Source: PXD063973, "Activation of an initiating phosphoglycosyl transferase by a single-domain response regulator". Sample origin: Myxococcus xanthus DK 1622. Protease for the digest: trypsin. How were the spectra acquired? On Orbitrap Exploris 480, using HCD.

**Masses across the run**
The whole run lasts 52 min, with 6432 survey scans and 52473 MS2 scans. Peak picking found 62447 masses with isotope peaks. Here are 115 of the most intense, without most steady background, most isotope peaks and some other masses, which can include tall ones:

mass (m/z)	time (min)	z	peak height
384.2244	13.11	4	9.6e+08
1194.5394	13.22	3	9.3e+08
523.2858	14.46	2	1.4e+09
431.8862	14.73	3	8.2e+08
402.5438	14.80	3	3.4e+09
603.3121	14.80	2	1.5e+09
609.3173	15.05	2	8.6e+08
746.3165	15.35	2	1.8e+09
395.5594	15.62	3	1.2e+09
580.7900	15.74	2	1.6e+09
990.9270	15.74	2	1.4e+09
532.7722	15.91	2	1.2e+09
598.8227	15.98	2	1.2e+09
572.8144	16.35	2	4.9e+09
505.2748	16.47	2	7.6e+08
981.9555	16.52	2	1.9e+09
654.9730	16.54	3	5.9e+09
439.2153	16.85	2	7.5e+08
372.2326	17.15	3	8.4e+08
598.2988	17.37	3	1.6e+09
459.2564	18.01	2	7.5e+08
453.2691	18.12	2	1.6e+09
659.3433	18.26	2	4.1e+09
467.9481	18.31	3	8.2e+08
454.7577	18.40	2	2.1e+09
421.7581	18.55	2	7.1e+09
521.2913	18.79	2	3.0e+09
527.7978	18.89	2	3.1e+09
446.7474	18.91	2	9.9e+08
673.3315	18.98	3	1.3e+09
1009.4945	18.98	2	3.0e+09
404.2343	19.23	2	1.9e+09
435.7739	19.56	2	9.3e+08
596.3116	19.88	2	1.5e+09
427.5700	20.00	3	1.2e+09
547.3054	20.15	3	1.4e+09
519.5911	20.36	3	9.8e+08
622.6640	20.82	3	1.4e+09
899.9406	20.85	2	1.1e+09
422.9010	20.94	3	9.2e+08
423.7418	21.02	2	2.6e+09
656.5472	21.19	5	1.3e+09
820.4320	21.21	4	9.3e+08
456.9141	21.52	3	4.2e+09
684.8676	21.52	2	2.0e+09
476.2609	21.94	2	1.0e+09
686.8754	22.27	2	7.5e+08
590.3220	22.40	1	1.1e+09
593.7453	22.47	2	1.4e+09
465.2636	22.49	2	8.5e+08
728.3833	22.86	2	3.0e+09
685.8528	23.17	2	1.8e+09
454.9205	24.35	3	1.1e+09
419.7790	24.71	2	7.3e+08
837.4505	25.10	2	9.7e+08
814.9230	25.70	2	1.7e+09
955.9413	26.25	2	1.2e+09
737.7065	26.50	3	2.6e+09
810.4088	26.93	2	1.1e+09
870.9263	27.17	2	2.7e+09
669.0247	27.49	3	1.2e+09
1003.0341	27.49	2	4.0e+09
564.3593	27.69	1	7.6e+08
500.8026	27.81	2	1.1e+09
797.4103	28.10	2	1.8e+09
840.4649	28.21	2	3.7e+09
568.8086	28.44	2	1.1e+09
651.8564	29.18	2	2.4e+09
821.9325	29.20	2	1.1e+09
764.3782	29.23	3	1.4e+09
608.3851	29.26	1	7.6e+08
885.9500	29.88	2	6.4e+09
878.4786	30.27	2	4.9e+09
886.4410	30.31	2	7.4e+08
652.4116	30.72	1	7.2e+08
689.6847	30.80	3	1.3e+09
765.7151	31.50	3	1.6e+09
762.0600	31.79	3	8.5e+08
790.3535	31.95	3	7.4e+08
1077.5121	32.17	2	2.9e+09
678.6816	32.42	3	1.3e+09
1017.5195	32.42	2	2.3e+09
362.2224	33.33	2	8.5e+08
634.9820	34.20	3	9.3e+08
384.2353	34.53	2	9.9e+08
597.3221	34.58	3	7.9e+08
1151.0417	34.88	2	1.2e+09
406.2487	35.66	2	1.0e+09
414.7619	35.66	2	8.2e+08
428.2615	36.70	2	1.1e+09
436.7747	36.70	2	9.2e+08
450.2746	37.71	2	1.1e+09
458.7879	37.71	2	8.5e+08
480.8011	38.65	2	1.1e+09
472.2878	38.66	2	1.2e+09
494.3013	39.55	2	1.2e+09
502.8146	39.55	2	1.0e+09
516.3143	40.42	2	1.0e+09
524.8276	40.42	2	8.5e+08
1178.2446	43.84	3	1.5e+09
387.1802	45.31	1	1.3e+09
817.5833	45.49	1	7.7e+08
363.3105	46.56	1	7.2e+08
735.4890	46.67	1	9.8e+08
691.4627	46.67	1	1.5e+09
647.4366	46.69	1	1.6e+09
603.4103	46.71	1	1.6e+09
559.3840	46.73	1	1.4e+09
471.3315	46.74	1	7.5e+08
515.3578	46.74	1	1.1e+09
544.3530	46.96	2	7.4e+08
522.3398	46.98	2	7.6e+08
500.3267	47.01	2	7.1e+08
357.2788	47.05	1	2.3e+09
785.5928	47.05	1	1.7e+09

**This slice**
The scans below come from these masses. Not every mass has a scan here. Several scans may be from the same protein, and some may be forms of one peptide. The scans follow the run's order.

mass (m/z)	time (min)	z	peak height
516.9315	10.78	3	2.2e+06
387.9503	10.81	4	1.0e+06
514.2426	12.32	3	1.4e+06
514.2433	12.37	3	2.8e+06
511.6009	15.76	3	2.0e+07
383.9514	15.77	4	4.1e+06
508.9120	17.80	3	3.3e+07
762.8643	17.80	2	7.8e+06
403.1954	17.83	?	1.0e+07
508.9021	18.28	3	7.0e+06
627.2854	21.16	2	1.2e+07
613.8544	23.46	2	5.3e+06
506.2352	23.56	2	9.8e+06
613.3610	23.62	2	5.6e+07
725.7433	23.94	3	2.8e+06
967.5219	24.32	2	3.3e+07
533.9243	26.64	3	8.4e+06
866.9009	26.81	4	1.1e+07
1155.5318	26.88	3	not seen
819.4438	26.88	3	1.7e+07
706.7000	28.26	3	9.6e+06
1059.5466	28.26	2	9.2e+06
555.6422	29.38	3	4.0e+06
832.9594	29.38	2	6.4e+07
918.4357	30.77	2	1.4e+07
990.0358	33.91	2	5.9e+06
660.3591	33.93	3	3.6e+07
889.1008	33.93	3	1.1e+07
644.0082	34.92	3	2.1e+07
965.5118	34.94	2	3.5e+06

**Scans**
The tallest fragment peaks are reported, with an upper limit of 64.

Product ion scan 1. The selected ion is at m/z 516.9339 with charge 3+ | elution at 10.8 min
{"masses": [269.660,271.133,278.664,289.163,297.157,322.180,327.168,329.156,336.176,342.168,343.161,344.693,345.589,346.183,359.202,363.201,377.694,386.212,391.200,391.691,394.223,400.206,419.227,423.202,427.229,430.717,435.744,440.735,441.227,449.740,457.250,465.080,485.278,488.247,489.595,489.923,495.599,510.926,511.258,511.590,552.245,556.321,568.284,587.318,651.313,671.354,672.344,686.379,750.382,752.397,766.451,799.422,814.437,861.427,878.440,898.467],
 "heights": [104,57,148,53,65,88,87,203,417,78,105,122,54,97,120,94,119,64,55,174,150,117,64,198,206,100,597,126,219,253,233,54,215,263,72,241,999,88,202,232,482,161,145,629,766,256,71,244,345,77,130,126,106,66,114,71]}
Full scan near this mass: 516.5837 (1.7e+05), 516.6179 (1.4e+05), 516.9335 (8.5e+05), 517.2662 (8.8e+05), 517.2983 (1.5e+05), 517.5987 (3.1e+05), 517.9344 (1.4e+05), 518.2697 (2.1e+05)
Peptide matches: {"RGDKVDQVVETM(ox)R": "99%"}
Assigned peaks: 423.20 (y3+) | 552.25 (y4+) | 651.31 (y5+) | 750.38 (y6+) | 878.44 (y7+) | 329.16 (b3+) | 457.25 (b4+) | 556.32 (b5+) | 278.66 (b5++) | 671.35 (b6+) | 336.18 (b6++) | 400.21 (b7++) | 898.47 (b8+) | 449.74 (b8++) | 359.20 (y3-CH4SO+) | 488.25 (y4-CH4SO+) | 587.32 (y5-CH4SO+) | 686.38 (y6-CH4SO+) | 814.44 (y7-CH4SO+) | 430.72 (y7-H2O++) | 269.66 (b5-H2O++) | 327.17 (b6-H2O++) | 391.20 (b7-H2O++) | 391.69 (b7-NH3++) | 440.74 (b8-H2O++) | 441.23 (b8-NH3++) | 495.60 (parent-CH4SO+++) | 510.93 (parent-H2O+++) | 511.26 (parent-NH3+++) | 343.16 (internal-VDQ) | 511.59 (parent-NH3+++ isotope)

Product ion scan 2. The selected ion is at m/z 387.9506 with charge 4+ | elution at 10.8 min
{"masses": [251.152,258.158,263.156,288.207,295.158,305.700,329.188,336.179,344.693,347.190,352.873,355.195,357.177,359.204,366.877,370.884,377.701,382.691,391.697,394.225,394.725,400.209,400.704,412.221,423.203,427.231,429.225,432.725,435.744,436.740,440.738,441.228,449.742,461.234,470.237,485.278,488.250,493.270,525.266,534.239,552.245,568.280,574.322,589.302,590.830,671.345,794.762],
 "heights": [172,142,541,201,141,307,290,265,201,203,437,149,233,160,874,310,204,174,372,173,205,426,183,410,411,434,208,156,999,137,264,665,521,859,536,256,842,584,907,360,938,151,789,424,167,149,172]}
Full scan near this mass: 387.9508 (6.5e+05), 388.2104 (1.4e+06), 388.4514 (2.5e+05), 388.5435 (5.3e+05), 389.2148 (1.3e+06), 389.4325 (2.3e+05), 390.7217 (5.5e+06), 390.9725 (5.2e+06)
Same neutral mass as scan 1, in a different charge state and at about the same time. Shared peaks include that scan's b6+, b6++, b7++, b8++, y3+ and y4+.
Peptide matches: {"RGDKVDQVVETM(ox)R": "90%"}
Assigned peaks: 423.20 (y3+) | 552.25 (y4+) | 671.35 (b6+) | 336.18 (b6++) | 400.21 (b7++) | 449.74 (b8++) | 258.16 (y2-CH4SO+) | 359.20 (y3-CH4SO+) | 488.25 (y4-CH4SO+) | 534.24 (y4-H2O+) | 391.70 (b7-NH3++) | 440.74 (b8-H2O++) | 441.23 (b8-NH3++)

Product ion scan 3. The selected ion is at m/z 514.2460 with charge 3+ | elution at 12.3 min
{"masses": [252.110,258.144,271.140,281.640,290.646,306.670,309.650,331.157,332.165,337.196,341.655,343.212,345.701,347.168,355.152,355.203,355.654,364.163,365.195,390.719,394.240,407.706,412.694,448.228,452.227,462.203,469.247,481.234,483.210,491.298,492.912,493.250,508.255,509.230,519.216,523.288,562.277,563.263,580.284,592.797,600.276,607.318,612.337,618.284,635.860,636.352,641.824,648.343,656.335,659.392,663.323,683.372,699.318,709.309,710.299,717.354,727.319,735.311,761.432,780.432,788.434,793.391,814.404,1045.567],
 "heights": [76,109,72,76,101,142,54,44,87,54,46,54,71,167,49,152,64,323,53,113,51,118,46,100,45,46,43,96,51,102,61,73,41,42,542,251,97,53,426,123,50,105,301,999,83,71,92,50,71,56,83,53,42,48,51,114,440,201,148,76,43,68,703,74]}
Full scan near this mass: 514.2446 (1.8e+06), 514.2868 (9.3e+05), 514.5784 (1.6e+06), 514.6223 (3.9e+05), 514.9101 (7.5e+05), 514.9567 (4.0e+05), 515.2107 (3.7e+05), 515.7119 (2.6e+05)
Peptide matches: {"GHGISQM(ox)PVVGDDGR": "99%"}
Assigned peaks: 347.17 (y3+) | 519.22 (y5+) | 618.28 (y6+) | 309.65 (y6++) | 717.35 (y7+) | 814.40 (y8+) | 407.71 (y8++) | 252.11 (b3+) | 365.20 (b4+) | 452.23 (b5+) | 580.28 (b6+) | 290.65 (b6++) | 727.32 (b7+) | 364.16 (b7++) | 412.69 (b8++) | 600.28 (y6-H2O+) | 562.28 (b6-H2O+) | 563.26 (b6-NH3+) | 281.64 (b6-H2O++) | 663.32 (b7-CH4SO+) | 709.31 (b7-H2O+) | 710.30 (b7-NH3+) | 355.65 (b7-NH3++) | 337.20 (a4+) | 492.91 (parent-CH4SO+++) | 258.14 (internal-GIS) | 493.25 (parent-CH4SO+++ isotope)

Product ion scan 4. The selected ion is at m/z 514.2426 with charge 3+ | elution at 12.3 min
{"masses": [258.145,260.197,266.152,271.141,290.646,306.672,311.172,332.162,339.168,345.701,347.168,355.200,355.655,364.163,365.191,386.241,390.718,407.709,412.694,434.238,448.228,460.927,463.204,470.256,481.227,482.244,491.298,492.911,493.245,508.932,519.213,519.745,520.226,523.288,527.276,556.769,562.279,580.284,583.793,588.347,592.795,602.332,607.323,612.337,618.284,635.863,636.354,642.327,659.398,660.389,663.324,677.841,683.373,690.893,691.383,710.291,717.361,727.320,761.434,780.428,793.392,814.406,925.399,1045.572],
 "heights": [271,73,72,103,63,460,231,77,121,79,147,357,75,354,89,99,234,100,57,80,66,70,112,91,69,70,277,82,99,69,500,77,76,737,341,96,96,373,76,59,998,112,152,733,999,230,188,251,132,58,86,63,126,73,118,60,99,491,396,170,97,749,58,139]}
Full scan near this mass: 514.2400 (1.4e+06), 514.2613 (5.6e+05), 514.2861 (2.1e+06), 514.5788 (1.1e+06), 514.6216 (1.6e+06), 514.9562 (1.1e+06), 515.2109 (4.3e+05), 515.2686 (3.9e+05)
The same precursor as scan 3 and at about the same time. The peaks in common include scan 3's b7++, b8++, y3+, y5+, y6+, y7+, y8+ and y8++.
Peptide matches: {"GHGISQM(ox)PVVGDDGR": "99%"}
Assigned peaks: 347.17 (y3+) | 519.21 (y5+) | 618.28 (y6+) | 717.36 (y7+) | 814.41 (y8+) | 407.71 (y8++) | 481.23 (y9++) | 365.19 (b4+) | 580.28 (b6+) | 290.65 (b6++) | 727.32 (b7+) | 364.16 (b7++) | 412.69 (b8++) | 562.28 (b6-H2O+) | 663.32 (b7-CH4SO+) | 710.29 (b7-NH3+) | 355.66 (b7-NH3++) | 492.91 (parent-CH4SO+++) | 258.15 (internal-GIS) | 493.25 (parent-CH4SO+++ isotope)

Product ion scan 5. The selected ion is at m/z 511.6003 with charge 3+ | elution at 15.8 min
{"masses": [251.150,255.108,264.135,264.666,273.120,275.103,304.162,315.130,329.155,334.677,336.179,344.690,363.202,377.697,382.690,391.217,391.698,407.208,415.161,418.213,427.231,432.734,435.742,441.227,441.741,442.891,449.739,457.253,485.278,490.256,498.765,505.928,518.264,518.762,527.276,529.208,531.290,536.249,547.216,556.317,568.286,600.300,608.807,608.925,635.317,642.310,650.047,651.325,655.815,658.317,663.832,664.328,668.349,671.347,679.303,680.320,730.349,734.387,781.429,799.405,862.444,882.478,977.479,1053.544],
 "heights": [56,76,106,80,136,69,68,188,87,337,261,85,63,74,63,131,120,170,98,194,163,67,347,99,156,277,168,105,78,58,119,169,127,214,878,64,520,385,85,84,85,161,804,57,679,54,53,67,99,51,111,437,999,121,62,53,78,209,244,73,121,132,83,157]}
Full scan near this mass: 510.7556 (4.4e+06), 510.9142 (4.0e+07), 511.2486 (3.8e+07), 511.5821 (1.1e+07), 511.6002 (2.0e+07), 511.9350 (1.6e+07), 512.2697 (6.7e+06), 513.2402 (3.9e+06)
Against scan 2, this peptide measures about 15.99 Da lighter. The peaks in common include that scan's b6+, b6++ and b8++. Moved by the same mass: scan 2's y3+ to 407.21, y4+ to 536.25.
Peptide matches: {"RGDKVDQVVETMR": "99%"}
Assigned peaks: 407.21 (y3+) | 536.25 (y4+) | 635.32 (y5+) | 734.39 (y6+) | 862.44 (y7+) | 977.48 (y8+) | 329.16 (b3+) | 457.25 (b4+) | 556.32 (b5+) | 671.35 (b6+) | 336.18 (b6++) | 799.41 (b7+) | 449.74 (b8++) | 651.33 (y11-H2O++) | 680.32 (y12-NH3++) | 391.70 (b7-NH3++) | 441.23 (b8-NH3++) | 505.93 (parent-NH3+++)

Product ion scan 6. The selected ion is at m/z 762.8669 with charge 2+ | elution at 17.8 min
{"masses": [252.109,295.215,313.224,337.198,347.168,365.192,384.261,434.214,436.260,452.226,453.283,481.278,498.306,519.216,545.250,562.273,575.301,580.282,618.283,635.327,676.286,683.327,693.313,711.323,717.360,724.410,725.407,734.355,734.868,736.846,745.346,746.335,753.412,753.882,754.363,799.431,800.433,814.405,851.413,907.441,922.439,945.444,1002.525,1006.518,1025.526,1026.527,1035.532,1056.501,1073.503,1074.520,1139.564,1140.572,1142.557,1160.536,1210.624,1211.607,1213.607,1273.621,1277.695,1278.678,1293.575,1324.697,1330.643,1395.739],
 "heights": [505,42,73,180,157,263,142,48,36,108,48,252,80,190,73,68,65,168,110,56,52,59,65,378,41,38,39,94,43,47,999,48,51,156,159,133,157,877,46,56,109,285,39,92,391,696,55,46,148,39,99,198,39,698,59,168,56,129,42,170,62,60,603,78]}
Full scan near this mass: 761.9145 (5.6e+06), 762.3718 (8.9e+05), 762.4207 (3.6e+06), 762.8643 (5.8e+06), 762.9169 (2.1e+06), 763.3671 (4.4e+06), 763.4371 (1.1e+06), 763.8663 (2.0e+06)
Relative to scan 4, this peptide measures about 15.99 Da lighter. Shared peaks include that scan's b4+, b6+, y3+, y5+, y6+, y7+ and y8+. Shifted by that mass: scan 4's b7+ to 711.32.
Peptide matches: {"GHGISQMPVVGDDGR": "99%"}
Assigned peaks: 347.17 (y3+) | 519.22 (y5+) | 618.28 (y6+) | 717.36 (y7+) | 814.41 (y8+) | 945.44 (y9+) | 1073.50 (y10+) | 1160.54 (y11+) | 1273.62 (y12+) | 1330.64 (y13+) | 734.36 (y14++) | 252.11 (b3+) | 365.19 (b4+) | 452.23 (b5+) | 580.28 (b6+) | 711.32 (b7+) | 907.44 (b9+) | 1006.52 (b10+) | 1293.58 (b13+) | 434.21 (b5-H2O+) | 562.27 (b6-H2O+) | 693.31 (b7-H2O+) | 337.20 (a4+) | 683.33 (a7+)
Probably mixed in: KALANPEPVIEDAR [z=2] - 313.22 (b3+) | 384.26 (b4+) | 498.31 (b5+) | 799.43 (y7+) | 1025.53 (y9+) | 1139.56 (y10+)

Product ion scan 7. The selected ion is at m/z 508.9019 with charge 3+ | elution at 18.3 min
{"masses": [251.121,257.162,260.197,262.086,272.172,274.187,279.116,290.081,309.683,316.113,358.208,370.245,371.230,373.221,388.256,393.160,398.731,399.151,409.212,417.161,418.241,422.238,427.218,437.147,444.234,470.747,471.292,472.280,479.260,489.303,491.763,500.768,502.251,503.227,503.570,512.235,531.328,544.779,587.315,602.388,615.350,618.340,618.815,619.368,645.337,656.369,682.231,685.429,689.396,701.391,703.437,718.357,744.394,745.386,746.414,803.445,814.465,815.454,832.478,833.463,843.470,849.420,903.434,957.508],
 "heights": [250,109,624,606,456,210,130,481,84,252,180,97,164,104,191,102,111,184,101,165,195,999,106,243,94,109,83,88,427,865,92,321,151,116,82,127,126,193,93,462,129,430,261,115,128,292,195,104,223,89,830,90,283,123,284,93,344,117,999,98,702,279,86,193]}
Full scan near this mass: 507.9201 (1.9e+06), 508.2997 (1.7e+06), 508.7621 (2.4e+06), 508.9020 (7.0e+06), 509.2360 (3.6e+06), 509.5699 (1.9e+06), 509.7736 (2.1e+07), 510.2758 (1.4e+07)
Peptide matches: {"C(cam)EFMNPGASIKDR": "99%"}
Assigned peaks: 418.24 (y3+) | 531.33 (y4+) | 309.68 (y5++) | 689.40 (y6+) | 746.41 (y7+) | 843.47 (y8+) | 422.24 (y8++) | 957.51 (y9+) | 479.26 (y9++) | 544.78 (y10++) | 290.08 (b2+) | 437.15 (b3+) | 682.23 (b5+) | 257.16 (y4-H2O++) | 470.75 (y9-NH3++) | 262.09 (a2+) | 503.23 (parent-NH3+++) | 393.16 (internal-FMN)

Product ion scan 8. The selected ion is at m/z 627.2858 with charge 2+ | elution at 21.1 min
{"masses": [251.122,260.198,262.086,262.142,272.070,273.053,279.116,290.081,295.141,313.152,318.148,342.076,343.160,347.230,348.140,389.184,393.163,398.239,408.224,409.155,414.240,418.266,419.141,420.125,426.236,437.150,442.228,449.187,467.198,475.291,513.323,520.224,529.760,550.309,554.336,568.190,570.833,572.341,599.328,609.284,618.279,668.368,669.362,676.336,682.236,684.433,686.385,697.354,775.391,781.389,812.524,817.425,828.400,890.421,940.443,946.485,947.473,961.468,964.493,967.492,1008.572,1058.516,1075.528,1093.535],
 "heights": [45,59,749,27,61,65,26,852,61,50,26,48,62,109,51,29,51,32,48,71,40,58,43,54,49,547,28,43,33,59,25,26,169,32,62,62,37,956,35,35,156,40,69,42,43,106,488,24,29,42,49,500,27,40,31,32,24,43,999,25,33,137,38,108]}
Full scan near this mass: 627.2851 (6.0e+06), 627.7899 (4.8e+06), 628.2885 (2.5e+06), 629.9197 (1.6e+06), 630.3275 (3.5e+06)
Compared with scan 7, this peptide measures about 271.13 Da lighter. The peaks in common include scan 7's b2+, b3+ and b5+. Moved by the same mass: that scan's y4+ to 260.20 (y2+ here), y6+ to 418.27 (y4+ here), y7+ to 475.29 (y5+ here), y8+ to 572.34 (y6+ here), y9+ to 686.39 (y7+ here).
Peptide matches: {"C(cam)EFMNPGASIK": "99%"}
Assigned peaks: 260.20 (y2+) | 347.23 (y3+) | 418.27 (y4+) | 475.29 (y5+) | 572.34 (y6+) | 686.39 (y7+) | 817.43 (y8+) | 964.49 (y9+) | 1093.54 (y10+) | 290.08 (b2+) | 437.15 (b3+) | 568.19 (b4+) | 682.24 (b5+) | 554.34 (y6-H2O+) | 668.37 (y7-H2O+) | 669.36 (y7-NH3+) | 946.49 (y9-H2O+) | 947.47 (y9-NH3+) | 1075.53 (y10-H2O+) | 272.07 (b2-H2O+) | 419.14 (b3-H2O+) | 262.09 (a2+) | 409.16 (a3+) | 618.28 (parent-H2O++) | 251.12 (internal-FM-CO) | 279.12 (internal-FM) | 313.15 (internal-PGAS) | 393.16 (internal-FMN) | 426.24 (internal-PGASI)

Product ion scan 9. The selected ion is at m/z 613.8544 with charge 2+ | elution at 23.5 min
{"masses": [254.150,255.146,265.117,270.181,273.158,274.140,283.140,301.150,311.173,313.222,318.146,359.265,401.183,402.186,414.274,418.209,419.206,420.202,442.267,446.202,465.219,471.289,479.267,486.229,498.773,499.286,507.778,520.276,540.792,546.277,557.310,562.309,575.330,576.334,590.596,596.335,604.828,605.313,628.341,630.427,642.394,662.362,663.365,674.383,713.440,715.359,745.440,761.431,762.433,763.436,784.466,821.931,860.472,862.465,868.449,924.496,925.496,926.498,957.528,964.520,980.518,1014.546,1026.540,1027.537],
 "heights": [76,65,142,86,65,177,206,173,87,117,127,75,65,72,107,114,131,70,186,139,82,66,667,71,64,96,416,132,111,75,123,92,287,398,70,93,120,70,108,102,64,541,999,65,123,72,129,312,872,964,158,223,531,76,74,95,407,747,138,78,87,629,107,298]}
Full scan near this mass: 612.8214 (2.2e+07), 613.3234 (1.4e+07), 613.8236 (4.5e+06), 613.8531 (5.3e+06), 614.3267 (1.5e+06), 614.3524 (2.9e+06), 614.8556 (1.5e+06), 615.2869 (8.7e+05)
Peptide matches: {"LVGPN(deam)DATVLVK": "99%"}
Assigned peaks: 359.27 (y3+) | 745.44 (y7+) | 860.47 (y8+) | 957.53 (y9+) | 479.27 (y9++) | 1014.55 (y10+) | 507.78 (y10++) | 557.31 (y11++) | 270.18 (b3+) | 868.45 (b9+) | 498.77 (y10-H2O++) | 254.15 (internal-VGP)

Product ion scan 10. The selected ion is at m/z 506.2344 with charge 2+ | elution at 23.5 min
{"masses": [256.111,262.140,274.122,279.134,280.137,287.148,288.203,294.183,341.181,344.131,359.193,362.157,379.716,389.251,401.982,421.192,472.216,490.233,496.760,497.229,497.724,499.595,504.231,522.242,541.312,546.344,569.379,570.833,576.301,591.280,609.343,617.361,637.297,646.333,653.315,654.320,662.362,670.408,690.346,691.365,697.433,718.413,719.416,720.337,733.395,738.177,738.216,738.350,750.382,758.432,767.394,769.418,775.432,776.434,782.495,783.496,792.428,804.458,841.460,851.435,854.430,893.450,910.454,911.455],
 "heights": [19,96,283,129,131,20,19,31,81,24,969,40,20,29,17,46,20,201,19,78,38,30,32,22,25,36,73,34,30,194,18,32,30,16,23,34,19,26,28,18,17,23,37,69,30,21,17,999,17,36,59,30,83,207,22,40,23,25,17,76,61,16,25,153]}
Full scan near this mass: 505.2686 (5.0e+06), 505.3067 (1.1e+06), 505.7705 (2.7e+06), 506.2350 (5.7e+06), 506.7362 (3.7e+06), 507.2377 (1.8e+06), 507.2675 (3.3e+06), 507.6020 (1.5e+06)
Peptide matches: {"C(cam)IFTMPDK": "99%"}
Assigned peaks: 262.14 (y2+) | 359.19 (y3+) | 490.23 (y4+) | 591.28 (y5+) | 738.35 (y6+) | 851.44 (y7+) | 274.12 (b2+) | 421.19 (b3+) | 522.24 (b4+) | 341.18 (y3-H2O+) | 720.34 (y6-H2O+) | 256.11 (b2-H2O+) | 504.23 (b4-H2O+) | 497.23 (parent-H2O++) | 497.72 (parent-NH3++) | 344.13 (internal-MPD)

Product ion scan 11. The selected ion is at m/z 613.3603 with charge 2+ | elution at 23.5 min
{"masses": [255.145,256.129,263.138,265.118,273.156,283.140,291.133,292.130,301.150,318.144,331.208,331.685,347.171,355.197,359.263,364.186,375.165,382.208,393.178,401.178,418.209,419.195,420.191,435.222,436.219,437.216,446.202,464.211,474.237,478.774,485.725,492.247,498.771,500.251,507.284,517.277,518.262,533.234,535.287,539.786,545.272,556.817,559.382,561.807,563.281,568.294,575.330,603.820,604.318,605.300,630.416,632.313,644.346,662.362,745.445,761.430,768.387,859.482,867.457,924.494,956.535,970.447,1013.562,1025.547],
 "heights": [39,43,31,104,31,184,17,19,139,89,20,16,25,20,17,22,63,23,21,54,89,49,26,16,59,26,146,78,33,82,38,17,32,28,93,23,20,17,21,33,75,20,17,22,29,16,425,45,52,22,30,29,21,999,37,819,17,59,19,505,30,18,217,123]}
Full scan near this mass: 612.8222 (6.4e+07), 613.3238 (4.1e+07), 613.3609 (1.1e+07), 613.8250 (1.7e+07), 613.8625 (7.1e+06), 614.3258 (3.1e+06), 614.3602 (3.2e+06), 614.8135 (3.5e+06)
Relative to scan 9, this peptide measures about 0.99 Da lighter. The peaks in common include that scan's y3+ and y7+. Moved by the same mass, divided by the ion's charge: scan 9's b9+ to 867.46, y8+ to 859.48, y9+ to 956.54, y9++ to 478.77, y10+ to 1013.56.
Peptide matches: {"LVGPNDATVLVK": "90%"}
Assigned peaks: 359.26 (y3+) | 559.38 (y5+) | 630.42 (y6+) | 745.45 (y7+) | 859.48 (y8+) | 956.54 (y9+) | 478.77 (y9++) | 1013.56 (y10+) | 507.28 (y10++) | 556.82 (y11++) | 768.39 (b8+) | 867.46 (b9+) | 498.77 (y10-NH3++)
Probably mixed in: AGATYVSPFVGR [z=2] - 301.15 (b4+) | 331.21 (y3+) | 464.21 (b5+) | 563.28 (b6+) | 575.33 (y5+) | 662.36 (y6+) | 761.43 (y7+) | 924.49 (y8+) | 1025.55 (y9+)

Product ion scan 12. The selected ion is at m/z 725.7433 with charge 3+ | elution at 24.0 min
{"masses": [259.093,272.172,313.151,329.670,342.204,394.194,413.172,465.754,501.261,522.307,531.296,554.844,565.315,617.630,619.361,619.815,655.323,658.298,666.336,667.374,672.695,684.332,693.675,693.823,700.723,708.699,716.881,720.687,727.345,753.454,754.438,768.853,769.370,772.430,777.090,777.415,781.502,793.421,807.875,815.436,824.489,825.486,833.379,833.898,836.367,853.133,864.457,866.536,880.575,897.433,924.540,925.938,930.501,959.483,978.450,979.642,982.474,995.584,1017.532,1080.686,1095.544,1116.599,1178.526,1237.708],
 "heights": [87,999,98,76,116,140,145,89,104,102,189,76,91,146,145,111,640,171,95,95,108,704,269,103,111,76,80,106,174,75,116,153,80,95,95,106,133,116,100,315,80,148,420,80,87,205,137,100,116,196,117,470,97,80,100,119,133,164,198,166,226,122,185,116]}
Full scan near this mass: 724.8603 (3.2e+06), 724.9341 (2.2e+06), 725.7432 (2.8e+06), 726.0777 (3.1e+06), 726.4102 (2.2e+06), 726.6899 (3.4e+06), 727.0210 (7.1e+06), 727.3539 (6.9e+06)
Peptide matches: {"LKALGAQVVVTPTNVPAEDPR": "90%"}
Assigned peaks: 272.17 (y2+) | 684.33 (y6+) | 897.43 (y8+) | 1095.54 (y10+) | 781.50 (b8+) | 880.58 (b9+) | 979.64 (b10+) | 1080.69 (b11+) | 313.15 (internal-PTN) | 413.17 (internal-PAED)

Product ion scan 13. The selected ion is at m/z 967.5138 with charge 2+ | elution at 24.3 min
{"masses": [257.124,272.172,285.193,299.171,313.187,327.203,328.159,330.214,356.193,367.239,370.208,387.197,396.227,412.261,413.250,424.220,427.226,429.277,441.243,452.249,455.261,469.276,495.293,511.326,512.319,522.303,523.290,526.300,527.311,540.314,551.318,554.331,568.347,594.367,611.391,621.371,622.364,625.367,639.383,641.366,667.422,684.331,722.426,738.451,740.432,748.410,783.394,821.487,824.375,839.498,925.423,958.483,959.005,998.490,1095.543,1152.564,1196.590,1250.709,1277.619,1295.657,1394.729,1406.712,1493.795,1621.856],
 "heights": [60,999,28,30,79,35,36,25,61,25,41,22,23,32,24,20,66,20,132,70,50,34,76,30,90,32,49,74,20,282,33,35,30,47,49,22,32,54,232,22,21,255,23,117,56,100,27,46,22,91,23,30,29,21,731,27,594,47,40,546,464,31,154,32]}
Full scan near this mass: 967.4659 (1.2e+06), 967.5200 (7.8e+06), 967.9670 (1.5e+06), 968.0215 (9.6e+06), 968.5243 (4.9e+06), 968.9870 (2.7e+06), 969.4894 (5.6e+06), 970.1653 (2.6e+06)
Relative to scan 12, the neutral mass is about 241.20 Da lighter. The peaks in common include that scan's y2+, y6+ and y10+. Moved by the same mass: scan 12's b8+ to 540.31 (b6+ here), b9+ to 639.38 (b7+ here), b10+ to 738.45 (b8+ here), b11+ to 839.50 (b9+ here).
Peptide matches: {"ALGAQVVVTPTNVPAEDPR": "90%"}
Assigned peaks: 272.17 (y2+) | 387.20 (y3+) | 684.33 (y6+) | 783.39 (y7+) | 998.49 (y9+) | 1095.54 (y10+) | 1196.59 (y11+) | 1295.66 (y12+) | 1394.73 (y13+) | 1493.80 (y14+) | 1621.86 (y15+) | 313.19 (b4+) | 441.24 (b5+) | 540.31 (b6+) | 639.38 (b7+) | 738.45 (b8+) | 839.50 (b9+) | 1250.71 (b13+) | 424.22 (b5-NH3+) | 522.30 (b6-H2O+) | 523.29 (b6-NH3+) | 621.37 (b7-H2O+) | 821.49 (b9-H2O+) | 285.19 (a4+) | 413.25 (a5+) | 512.32 (a6+) | 611.39 (a7+) | 959.01 (parent-NH3++) | 257.12 (internal-GAQ) | 299.17 (internal-AQV) | 327.20 (internal-QVV) | 356.19 (internal-GAQV) | 370.21 (internal-LGAQ)

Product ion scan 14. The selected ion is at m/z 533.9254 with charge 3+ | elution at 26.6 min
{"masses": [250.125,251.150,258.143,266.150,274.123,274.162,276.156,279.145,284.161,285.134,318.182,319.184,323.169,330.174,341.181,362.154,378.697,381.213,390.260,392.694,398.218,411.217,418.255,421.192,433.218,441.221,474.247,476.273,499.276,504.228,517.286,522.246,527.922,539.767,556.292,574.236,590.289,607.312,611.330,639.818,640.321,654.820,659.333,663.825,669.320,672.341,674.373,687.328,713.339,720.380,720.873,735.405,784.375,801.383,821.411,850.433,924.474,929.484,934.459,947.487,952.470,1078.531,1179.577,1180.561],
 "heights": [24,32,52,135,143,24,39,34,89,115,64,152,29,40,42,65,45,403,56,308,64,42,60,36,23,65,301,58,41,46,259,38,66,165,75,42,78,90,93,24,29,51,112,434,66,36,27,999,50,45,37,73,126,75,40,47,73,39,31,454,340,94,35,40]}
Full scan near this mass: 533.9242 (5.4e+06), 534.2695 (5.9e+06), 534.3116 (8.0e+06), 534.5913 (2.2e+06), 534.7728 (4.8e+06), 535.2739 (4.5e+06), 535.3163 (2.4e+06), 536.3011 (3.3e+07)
Against scan 10, the neutral mass is about 588.30 Da heavier. Recurring here: that scan's b2+, b3+ and b4+. Moved by the same mass: that scan's y2+ to 850.43 (y7+ here), y3+ to 947.49 (y8+ here), y4+ to 1078.53 (y9+ here), y5+ to 1179.58 (y10+ here).
Peptide matches: {"C(cam)IFTMPDKMSLEK": "99%"}
Assigned peaks: 276.16 (y2+) | 476.27 (y4+) | 607.31 (y5+) | 735.41 (y6+) | 850.43 (y7+) | 947.49 (y8+) | 474.25 (y8++) | 1078.53 (y9+) | 539.77 (y9++) | 1179.58 (y10+) | 590.29 (y10++) | 663.83 (y11++) | 274.12 (b2+) | 421.19 (b3+) | 522.25 (b4+) | 258.14 (y2-H2O+) | 929.48 (y8-H2O+) | 654.82 (y11-H2O++) | 504.23 (b4-H2O+) | 527.92 (parent-H2O+++) | 341.18 (internal-PDK) | 672.34 (internal-PDKMSL)

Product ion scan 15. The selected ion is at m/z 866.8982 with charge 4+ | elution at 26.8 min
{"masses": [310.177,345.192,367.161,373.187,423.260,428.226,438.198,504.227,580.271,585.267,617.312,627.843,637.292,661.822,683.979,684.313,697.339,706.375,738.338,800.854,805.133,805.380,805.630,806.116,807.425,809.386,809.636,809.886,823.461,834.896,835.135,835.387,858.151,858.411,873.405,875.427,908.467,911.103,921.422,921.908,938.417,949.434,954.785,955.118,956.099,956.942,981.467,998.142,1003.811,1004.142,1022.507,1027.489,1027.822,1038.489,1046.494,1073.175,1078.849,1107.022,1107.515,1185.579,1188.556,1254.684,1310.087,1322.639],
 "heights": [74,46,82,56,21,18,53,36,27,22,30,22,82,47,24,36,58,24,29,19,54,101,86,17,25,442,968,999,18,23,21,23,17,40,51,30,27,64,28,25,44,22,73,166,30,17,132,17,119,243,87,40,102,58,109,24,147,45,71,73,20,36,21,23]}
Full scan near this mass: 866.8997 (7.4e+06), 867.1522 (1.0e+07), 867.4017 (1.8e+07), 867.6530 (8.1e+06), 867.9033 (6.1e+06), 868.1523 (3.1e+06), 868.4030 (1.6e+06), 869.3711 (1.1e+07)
Peptide matches: {"ETPGAFMLNQYHNPDNIEAHYNTTGPEIYK": "99%"}
Assigned peaks: 310.18 (y2+) | 423.26 (y3+) | 706.38 (y6+) | 807.43 (y7+) | 908.47 (y8+) | 1022.51 (y9+) | 1185.58 (y10+) | 1322.64 (y11+) | 661.82 (y11++) | 697.34 (y12++) | 875.43 (y15++) | 981.47 (y17++) | 1038.49 (y18++) | 1107.02 (y19++) | 738.34 (y19+++) | 1188.56 (y20++) | 835.39 (y21+++) | 873.41 (y22+++) | 911.10 (y23+++) | 954.79 (y24+++) | 1003.81 (y25+++) | 1027.49 (y26+++) | 1046.49 (y27+++) | 1078.85 (y28+++) | 800.85 (b14++) | 809.39 (y14-H2O++) | 809.89 (y14-NH3++) | 367.16 (b4-H2O+) | 438.20 (b5-H2O+) | 585.27 (b6-H2O+) | 373.19 (internal-PGAF) | 504.23 (internal-PGAFM) | 617.31 (internal-PGAFML) | 955.12 (y24+++ isotope) | 1004.14 (y25+++ isotope) | 1027.82 (y26+++ isotope) | 1107.52 (y19++ isotope)

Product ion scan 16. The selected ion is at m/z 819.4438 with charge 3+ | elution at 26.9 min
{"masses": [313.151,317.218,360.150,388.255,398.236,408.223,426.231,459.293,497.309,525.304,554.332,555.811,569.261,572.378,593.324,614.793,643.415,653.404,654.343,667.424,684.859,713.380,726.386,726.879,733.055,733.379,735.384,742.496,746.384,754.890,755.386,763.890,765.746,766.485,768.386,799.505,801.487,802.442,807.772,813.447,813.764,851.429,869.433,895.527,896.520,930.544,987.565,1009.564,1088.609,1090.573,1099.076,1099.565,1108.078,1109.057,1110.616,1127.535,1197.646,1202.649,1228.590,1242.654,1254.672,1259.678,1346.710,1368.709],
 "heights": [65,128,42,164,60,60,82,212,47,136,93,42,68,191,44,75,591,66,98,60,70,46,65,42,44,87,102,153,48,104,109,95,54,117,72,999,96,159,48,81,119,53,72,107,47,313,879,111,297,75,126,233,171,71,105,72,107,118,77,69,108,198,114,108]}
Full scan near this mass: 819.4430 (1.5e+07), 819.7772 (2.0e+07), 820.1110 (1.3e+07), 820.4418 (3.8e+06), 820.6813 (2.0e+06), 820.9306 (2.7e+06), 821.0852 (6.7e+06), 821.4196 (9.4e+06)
Peptide matches: {"LKPGGTIVENTSGNTGMGVALAAAVK": "99%"}
Assigned peaks: 317.22 (y3+) | 388.26 (y4+) | 459.29 (y5+) | 572.38 (y6+) | 643.42 (y7+) | 799.51 (y9+) | 930.54 (y10+) | 987.57 (y11+) | 1088.61 (y12+) | 1202.65 (y13+) | 1259.68 (y14+) | 1346.71 (y15+) | 1108.08 (y24++) | 554.33 (b6+) | 667.42 (b7+) | 766.49 (b8+) | 895.53 (b9+) | 1009.56 (b10+) | 1110.62 (b11+) | 555.81 (b11++) | 1197.65 (b12+) | 1254.67 (b13+) | 1368.71 (b14+) | 684.86 (b14++) | 735.38 (b15++) | 763.89 (b16++) | 593.32 (y13-NH3++) | 1242.65 (y14-NH3+) | 1099.08 (y24-H2O++) | 1099.57 (y24-NH3++) | 726.39 (b15-H2O++) | 726.88 (b15-NH3++) | 754.89 (b16-H2O++) | 755.39 (b16-NH3++) | 813.45 (parent-H2O+++) | 813.76 (parent-NH3+++) | 313.15 (internal-PGGT) | 360.15 (internal-NTSG) | 525.30 (internal-PGGTIV)

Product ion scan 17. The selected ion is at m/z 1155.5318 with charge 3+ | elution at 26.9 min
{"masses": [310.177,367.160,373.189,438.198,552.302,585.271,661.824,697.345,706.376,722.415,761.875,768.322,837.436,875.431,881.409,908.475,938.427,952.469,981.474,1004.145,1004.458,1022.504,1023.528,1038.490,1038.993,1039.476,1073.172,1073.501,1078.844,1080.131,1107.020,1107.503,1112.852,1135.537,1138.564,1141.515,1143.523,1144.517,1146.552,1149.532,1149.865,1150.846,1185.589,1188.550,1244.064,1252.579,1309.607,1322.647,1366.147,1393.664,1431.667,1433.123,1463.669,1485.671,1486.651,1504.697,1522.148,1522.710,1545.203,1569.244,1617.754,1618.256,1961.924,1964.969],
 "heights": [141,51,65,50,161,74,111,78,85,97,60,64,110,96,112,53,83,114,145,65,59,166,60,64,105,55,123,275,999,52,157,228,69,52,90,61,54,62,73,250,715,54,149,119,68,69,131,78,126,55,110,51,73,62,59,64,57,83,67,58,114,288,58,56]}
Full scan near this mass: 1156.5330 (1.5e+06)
Same neutral mass as scan 15, at another charge and at about the same time. Recurring here: that scan's y11++, y12++, y15++, y17++, y18++, y19++, y20++ and y28+++.
Peptide matches: {"ETPGAFMLNQYHNPDNIEAHYNTTGPEIYK": "99%"}
Assigned peaks: 310.18 (y2+) | 552.30 (y4+) | 706.38 (y6+) | 908.48 (y8+) | 1022.50 (y9+) | 1185.59 (y10+) | 1322.65 (y11+) | 661.82 (y11++) | 1393.66 (y12+) | 697.35 (y12++) | 1522.71 (y13+) | 761.88 (y13++) | 875.43 (y15++) | 1961.92 (y17+) | 981.47 (y17++) | 1038.49 (y18++) | 1107.02 (y19++) | 1188.55 (y20++) | 1309.61 (y22++) | 1366.15 (y23++) | 1431.67 (y24++) | 1569.24 (y27++) | 1617.75 (y28++) | 1078.84 (y28+++) | 1252.58 (b11+) | 1504.70 (y13-H2O+) | 1244.06 (y21-NH3++) | 367.16 (b4-H2O+) | 438.20 (b5-H2O+) | 585.27 (b6-H2O+) | 1485.67 (b13-H2O+) | 1486.65 (b13-NH3+) | 1149.53 (parent-H2O+++) | 1149.87 (parent-NH3+++) | 373.19 (internal-PGAF) | 1038.99 (y18++ isotope) | 1618.26 (y28++ isotope)

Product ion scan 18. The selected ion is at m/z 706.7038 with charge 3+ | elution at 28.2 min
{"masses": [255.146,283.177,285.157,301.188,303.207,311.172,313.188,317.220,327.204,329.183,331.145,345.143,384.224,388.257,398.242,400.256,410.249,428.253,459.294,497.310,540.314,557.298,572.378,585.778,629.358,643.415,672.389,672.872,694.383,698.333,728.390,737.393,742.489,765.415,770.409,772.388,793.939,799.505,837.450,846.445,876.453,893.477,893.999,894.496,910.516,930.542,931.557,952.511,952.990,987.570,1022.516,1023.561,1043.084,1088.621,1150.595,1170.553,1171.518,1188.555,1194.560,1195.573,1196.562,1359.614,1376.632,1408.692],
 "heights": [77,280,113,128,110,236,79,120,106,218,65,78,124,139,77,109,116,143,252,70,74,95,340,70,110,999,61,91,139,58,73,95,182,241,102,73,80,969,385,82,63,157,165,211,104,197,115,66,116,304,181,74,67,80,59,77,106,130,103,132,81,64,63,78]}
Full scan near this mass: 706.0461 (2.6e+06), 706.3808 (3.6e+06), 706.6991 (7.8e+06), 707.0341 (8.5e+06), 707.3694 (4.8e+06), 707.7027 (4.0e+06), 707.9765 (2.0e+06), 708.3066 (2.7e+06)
Against scan 16, the neutral mass is about 338.22 Da lighter. Shared peaks include that scan's y4+, y5+, y6+, y7+, y9+, y10+, y11+ and y12+. Shifted by that mass: scan 16's b9+ to 557.30 (b6+ here), b11+ to 772.39 (b8+ here).
Peptide matches: {"GGTIVENTSGNTGMGVALAAAVK": "99%"}
Assigned peaks: 317.22 (y3+) | 388.26 (y4+) | 459.29 (y5+) | 572.38 (y6+) | 643.42 (y7+) | 742.49 (y8+) | 799.51 (y9+) | 400.26 (y9++) | 930.54 (y10+) | 987.57 (y11+) | 1088.62 (y12+) | 329.18 (b4+) | 428.25 (b5+) | 557.30 (b6+) | 772.39 (b8+) | 1188.56 (b13+) | 1376.63 (b15+) | 1022.52 (y22-NH3++) | 311.17 (b4-H2O+) | 1170.55 (b13-H2O+) | 1171.52 (b13-NH3+) | 301.19 (a4+) | 313.19 (internal-AAAV) | 327.20 (internal-ALAA) | 345.14 (internal-ENT)

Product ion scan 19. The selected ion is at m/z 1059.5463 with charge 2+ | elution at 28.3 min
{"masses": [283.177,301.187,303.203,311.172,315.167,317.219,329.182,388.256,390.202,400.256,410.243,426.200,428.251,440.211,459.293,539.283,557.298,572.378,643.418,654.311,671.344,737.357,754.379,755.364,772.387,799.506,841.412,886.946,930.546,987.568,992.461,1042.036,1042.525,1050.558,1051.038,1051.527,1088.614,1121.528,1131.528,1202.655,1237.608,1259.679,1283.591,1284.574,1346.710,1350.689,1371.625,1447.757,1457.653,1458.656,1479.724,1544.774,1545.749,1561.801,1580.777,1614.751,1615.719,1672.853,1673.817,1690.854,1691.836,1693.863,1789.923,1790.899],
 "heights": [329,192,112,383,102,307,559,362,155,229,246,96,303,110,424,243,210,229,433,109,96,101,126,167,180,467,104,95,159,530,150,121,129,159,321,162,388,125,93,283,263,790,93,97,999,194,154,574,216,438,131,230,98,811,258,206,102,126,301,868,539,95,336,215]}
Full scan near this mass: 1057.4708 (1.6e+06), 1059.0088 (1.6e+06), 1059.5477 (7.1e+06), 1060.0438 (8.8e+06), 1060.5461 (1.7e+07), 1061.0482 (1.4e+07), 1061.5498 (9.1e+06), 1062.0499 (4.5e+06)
The same neutral mass as scan 18, at another charge and at about the same time. The peaks in common include scan 18's y4+, y5+, y6+, y7+, y9+, y10+, y11+ and y12+.
Peptide matches: {"GGTIVENTSGNTGMGVALAAAVK": "99%"}
Assigned peaks: 317.22 (y3+) | 388.26 (y4+) | 459.29 (y5+) | 572.38 (y6+) | 643.42 (y7+) | 799.51 (y9+) | 930.55 (y10+) | 987.57 (y11+) | 1088.61 (y12+) | 1202.66 (y13+) | 1259.68 (y14+) | 1346.71 (y15+) | 1447.76 (y16+) | 1561.80 (y17+) | 1690.85 (y18+) | 1789.92 (y19+) | 329.18 (b4+) | 428.25 (b5+) | 557.30 (b6+) | 772.39 (b8+) | 1131.53 (b12+) | 1544.77 (y17-NH3+) | 1673.82 (y18-NH3+) | 886.95 (y19-NH3++) | 311.17 (b4-H2O+) | 410.24 (b5-H2O+) | 539.28 (b6-H2O+) | 654.31 (b7-NH3+) | 754.38 (b8-H2O+) | 755.36 (b8-NH3+) | 841.41 (b9-H2O+) | 1458.66 (b16-NH3+) | 301.19 (a4+) | 400.26 (a5+) | 1051.04 (parent-NH3++)

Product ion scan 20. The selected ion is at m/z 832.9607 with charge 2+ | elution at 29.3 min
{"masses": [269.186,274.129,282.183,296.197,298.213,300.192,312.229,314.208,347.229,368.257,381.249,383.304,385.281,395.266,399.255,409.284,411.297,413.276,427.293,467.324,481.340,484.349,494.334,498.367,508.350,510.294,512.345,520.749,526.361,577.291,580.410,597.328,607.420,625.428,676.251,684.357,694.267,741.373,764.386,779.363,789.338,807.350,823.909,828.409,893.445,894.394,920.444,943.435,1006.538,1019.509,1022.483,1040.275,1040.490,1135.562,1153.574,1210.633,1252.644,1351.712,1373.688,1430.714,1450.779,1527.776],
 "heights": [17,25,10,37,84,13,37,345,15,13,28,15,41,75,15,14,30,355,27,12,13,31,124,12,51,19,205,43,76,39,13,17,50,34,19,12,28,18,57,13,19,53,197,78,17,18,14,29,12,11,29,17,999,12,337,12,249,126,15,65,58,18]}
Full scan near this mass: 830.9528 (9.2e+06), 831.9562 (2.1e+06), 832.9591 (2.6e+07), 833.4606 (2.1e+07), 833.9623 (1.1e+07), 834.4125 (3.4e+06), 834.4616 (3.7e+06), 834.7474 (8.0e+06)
Peptide matches: {"TIVVVLPDSGSSYISK": "99%"}
Assigned peaks: 347.23 (y3+) | 510.29 (y4+) | 597.33 (y5+) | 684.36 (y6+) | 741.37 (y7+) | 828.41 (y8+) | 943.44 (y9+) | 1040.49 (y10+) | 520.75 (y10++) | 1153.57 (y11+) | 577.29 (y11++) | 1252.64 (y12+) | 1351.71 (y13+) | 1450.78 (y14+) | 314.21 (b3+) | 413.28 (b4+) | 512.35 (b5+) | 625.43 (b6+) | 1022.48 (y10-H2O+) | 1135.56 (y11-H2O+) | 296.20 (b3-H2O+) | 395.27 (b4-H2O+) | 494.33 (b5-H2O+) | 607.42 (b6-H2O+) | 385.28 (a4+) | 484.35 (a5+) | 298.21 (internal-VVV) | 312.23 (internal-IVV) | 409.28 (internal-VVLP) | 411.30 (internal-IVVV)

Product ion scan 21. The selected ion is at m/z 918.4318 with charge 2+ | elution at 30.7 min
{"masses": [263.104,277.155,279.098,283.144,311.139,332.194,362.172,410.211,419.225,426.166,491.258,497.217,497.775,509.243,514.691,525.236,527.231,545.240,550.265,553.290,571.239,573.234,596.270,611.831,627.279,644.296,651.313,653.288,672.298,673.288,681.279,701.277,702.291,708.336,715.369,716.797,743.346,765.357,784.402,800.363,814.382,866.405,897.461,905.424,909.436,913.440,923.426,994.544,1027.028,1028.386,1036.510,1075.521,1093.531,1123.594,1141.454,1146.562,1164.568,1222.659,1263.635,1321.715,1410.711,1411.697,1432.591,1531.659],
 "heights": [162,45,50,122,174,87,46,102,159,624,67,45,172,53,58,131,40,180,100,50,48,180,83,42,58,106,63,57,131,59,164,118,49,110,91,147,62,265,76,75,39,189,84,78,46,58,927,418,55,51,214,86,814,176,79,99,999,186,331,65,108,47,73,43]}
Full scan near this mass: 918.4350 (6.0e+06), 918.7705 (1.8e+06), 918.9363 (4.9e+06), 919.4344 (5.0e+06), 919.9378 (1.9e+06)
Peptide matches: {"FDYFVAGLGTGGTMSGAGK": "99%"}
Assigned peaks: 332.19 (y4+) | 419.23 (y5+) | 550.27 (y6+) | 651.31 (y7+) | 708.34 (y8+) | 765.36 (y9+) | 866.41 (y10+) | 923.43 (y11+) | 1036.51 (y12+) | 1093.53 (y13+) | 1164.57 (y14+) | 1263.64 (y15+) | 1410.71 (y16+) | 263.10 (b2+) | 426.17 (b3+) | 573.23 (b4+) | 672.30 (b5+) | 743.35 (b6+) | 800.36 (b7+) | 913.44 (b8+) | 905.42 (y11-H2O+) | 1075.52 (y13-H2O+) | 1146.56 (y14-H2O+) | 545.24 (a4+) | 909.44 (parent-H2O++) | 279.10 (internal-DY) | 283.14 (internal-YF-CO) | 311.14 (internal-YF) | 525.24 (internal-DYFV)
Probably mixed in: M(ox)MGHDLPDDLYGAVVEPLGHVSAASR [z=3] - 491.26 (y5+) | 701.28 (b6+) | 784.40 (y8+) | 994.54 (y10+) | 1028.39 (b9+) | 1123.59 (y11+) | 1222.66 (y12+) | 1321.72 (y13+) | 1432.59 (b13+) | 1531.66 (b14+)

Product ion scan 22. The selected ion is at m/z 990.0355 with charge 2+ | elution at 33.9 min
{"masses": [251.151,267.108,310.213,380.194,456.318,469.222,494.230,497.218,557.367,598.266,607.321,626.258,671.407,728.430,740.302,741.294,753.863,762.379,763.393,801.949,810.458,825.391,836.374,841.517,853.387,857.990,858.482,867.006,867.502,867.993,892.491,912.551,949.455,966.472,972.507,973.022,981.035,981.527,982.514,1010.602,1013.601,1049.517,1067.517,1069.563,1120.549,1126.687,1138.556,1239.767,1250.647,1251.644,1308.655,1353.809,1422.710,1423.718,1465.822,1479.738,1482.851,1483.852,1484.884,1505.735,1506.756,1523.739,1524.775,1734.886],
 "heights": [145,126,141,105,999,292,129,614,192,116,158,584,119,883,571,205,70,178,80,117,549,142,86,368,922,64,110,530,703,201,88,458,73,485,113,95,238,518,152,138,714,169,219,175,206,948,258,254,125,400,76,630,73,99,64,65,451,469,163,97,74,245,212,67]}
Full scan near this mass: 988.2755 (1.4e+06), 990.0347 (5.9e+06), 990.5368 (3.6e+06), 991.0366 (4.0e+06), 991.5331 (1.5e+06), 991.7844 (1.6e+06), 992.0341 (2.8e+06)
Peptide matches: {"MDIHENILTAIGNTPLVK": "99%"}
Assigned peaks: 456.32 (y4+) | 557.37 (y5+) | 671.41 (y6+) | 728.43 (y7+) | 841.52 (y8+) | 912.55 (y9+) | 1013.60 (y10+) | 1126.69 (y11+) | 1239.77 (y12+) | 1353.81 (y13+) | 1482.85 (y14+) | 810.46 (y15++) | 867.01 (y16++) | 497.22 (b4+) | 626.26 (b5+) | 740.30 (b6+) | 853.39 (b7+) | 966.47 (b8+) | 1067.52 (b9+) | 1138.56 (b10+) | 1251.64 (b11+) | 1308.66 (b12+) | 1422.71 (b13+) | 1523.74 (b14+) | 762.38 (b14++) | 1465.82 (y14-NH3+) | 801.95 (y15-NH3++) | 857.99 (y16-H2O++) | 858.48 (y16-NH3++) | 949.46 (b8-NH3+) | 1049.52 (b9-H2O+) | 1120.55 (b10-H2O+) | 1505.74 (b14-H2O+) | 753.86 (b14-NH3++) | 469.22 (a4+) | 598.27 (a5+) | 825.39 (a7+) | 981.04 (parent-H2O++) | 981.53 (parent-NH3++) | 251.15 (internal-IH) | 267.11 (internal-HE) | 310.21 (internal-PLV) | 380.19 (internal-IHE) | 867.50 (y16++ isotope) | 1423.72 (b13+ isotope) | 1483.85 (y14+ isotope)

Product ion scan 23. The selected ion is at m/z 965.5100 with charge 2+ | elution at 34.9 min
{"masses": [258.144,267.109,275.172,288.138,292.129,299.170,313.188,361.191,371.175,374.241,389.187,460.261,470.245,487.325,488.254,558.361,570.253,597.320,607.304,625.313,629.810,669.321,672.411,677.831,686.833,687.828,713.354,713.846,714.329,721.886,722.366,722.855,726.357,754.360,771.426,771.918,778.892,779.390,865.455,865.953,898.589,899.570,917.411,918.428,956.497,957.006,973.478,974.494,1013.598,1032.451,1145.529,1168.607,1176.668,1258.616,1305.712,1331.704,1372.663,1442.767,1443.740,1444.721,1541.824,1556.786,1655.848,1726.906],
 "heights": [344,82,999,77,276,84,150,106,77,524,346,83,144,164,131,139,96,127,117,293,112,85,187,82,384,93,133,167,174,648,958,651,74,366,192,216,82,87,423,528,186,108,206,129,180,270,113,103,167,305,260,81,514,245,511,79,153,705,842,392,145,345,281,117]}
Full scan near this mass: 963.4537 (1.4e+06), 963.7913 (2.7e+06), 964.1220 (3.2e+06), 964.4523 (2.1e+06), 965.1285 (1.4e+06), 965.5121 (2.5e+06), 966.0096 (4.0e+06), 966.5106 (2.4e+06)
Peptide matches: {"TVGMVHEYDLLNALVAGK": "99%"}
Assigned peaks: 275.17 (y3+) | 374.24 (y4+) | 487.33 (y5+) | 558.36 (y6+) | 672.41 (y7+) | 898.59 (y9+) | 1013.60 (y10+) | 1176.67 (y11+) | 1305.71 (y12+) | 1442.77 (y13+) | 721.89 (y13++) | 1541.82 (y14+) | 771.43 (y14++) | 865.46 (y16++) | 258.14 (b3+) | 389.19 (b4+) | 488.25 (b5+) | 625.31 (b6+) | 754.36 (b7+) | 917.41 (b8+) | 1032.45 (b9+) | 1145.53 (b10+) | 1258.62 (b11+) | 629.81 (b11++) | 1372.66 (b12+) | 686.83 (b12++) | 1556.79 (b14+) | 778.89 (b14++) | 1655.85 (b15+) | 1726.91 (b16+) | 371.18 (b4-H2O+) | 470.25 (b5-H2O+) | 607.30 (b6-H2O+) | 677.83 (b12-H2O++) | 713.35 (b13-H2O++) | 713.85 (b13-NH3++) | 361.19 (a4+) | 460.26 (a5+) | 597.32 (a6+) | 726.36 (a7+) | 956.50 (parent-H2O++) | 957.01 (parent-NH3++) | 267.11 (internal-HE) | 288.14 (internal-VGM) | 299.17 (internal-LNA) | 779.39 (b14++ isotope) | 865.95 (y16++ isotope)

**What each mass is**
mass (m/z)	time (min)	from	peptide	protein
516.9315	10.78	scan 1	RGDKVDQVVETM(ox)R	Cystathionine beta-synthase (Q1DAQ3)
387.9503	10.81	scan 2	RGDKVDQVVETM(ox)R	Cystathionine beta-synthase (Q1DAQ3)
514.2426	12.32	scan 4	GHGISQM(ox)PVVGDDGR	Cystathionine beta-synthase (Q1DAQ3)
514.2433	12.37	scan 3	GHGISQM(ox)PVVGDDGR	Cystathionine beta-synthase (Q1DAQ3)
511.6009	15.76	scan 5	RGDKVDQVVETMR	Cystathionine beta-synthase (Q1DAQ3)
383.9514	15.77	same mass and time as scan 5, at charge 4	RGDKVDQVVETMR	Cystathionine beta-synthase (Q1DAQ3)
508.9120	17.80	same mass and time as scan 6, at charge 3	GHGISQMPVVGDDGR	Cystathionine beta-synthase (Q1DAQ3)
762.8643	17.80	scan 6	GHGISQMPVVGDDGR	Cystathionine beta-synthase (Q1DAQ3)
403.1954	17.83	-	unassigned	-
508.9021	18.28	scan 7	C(cam)EFMNPGASIKDR	Cystathionine beta-synthase (Q1DAQ3)
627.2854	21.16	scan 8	C(cam)EFMNPGASIK	Cystathionine beta-synthase (Q1DAQ3)
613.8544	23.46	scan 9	LVGPN(deam)DATVLVK	Cystathionine beta-synthase (Q1DAQ3)
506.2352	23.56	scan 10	C(cam)IFTMPDK	Cystathionine beta-synthase (Q1DAQ3)
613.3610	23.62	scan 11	LVGPNDATVLVK	Cystathionine beta-synthase (Q1DAQ3)
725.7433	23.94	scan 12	LKALGAQVVVTPTNVPAEDPR	Cystathionine beta-synthase (Q1DAQ3)
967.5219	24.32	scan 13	ALGAQVVVTPTNVPAEDPR	Cystathionine beta-synthase (Q1DAQ3)
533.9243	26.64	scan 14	C(cam)IFTMPDKMSLEK	Cystathionine beta-synthase (Q1DAQ3)
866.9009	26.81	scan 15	ETPGAFMLNQYHNPDNIEAHYNTTGPEIYK	Cystathionine beta-synthase (Q1DAQ3)
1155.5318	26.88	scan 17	ETPGAFMLNQYHNPDNIEAHYNTTGPEIYK	Cystathionine beta-synthase (Q1DAQ3)
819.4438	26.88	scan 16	LKPGGTIVENTSGNTGMGVALAAAVK	Cystathionine beta-synthase (Q1DAQ3)
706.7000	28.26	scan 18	GGTIVENTSGNTGMGVALAAAVK	Cystathionine beta-synthase (Q1DAQ3)
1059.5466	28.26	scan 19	GGTIVENTSGNTGMGVALAAAVK	Cystathionine beta-synthase (Q1DAQ3)
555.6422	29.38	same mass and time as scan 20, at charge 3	TIVVVLPDSGSSYISK	Cystathionine beta-synthase (Q1DAQ3)
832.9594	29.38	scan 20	TIVVVLPDSGSSYISK	Cystathionine beta-synthase (Q1DAQ3)
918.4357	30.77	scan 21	FDYFVAGLGTGGTMSGAGK	Cystathionine beta-synthase (Q1DAQ3)
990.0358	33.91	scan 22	MDIHENILTAIGNTPLVK	Cystathionine beta-synthase (Q1DAQ3)
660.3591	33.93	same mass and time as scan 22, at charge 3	MDIHENILTAIGNTPLVK	Cystathionine beta-synthase (Q1DAQ3)
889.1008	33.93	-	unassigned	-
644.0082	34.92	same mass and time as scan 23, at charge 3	TVGMVHEYDLLNALVAGK	Cystathionine beta-synthase (Q1DAQ3)
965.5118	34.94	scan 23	TVGMVHEYDLLNALVAGK	Cystathionine beta-synthase (Q1DAQ3)

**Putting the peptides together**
- Scans 1, 2, 3, 4, 5, 6, 7, 8, 9, 10, 11, 12, 13, 14, 15, 16, 17, 18, 19, 20, 21, 22 and 23: 16 peptides of Cystathionine beta-synthase (MXAN_2041, Q1DAQ3). These scans cover residues 1-18, 22-46, 61-86, 90-102, 106-126, 138-167, 173-191, 295-310 and 347-392 of its 455 residues.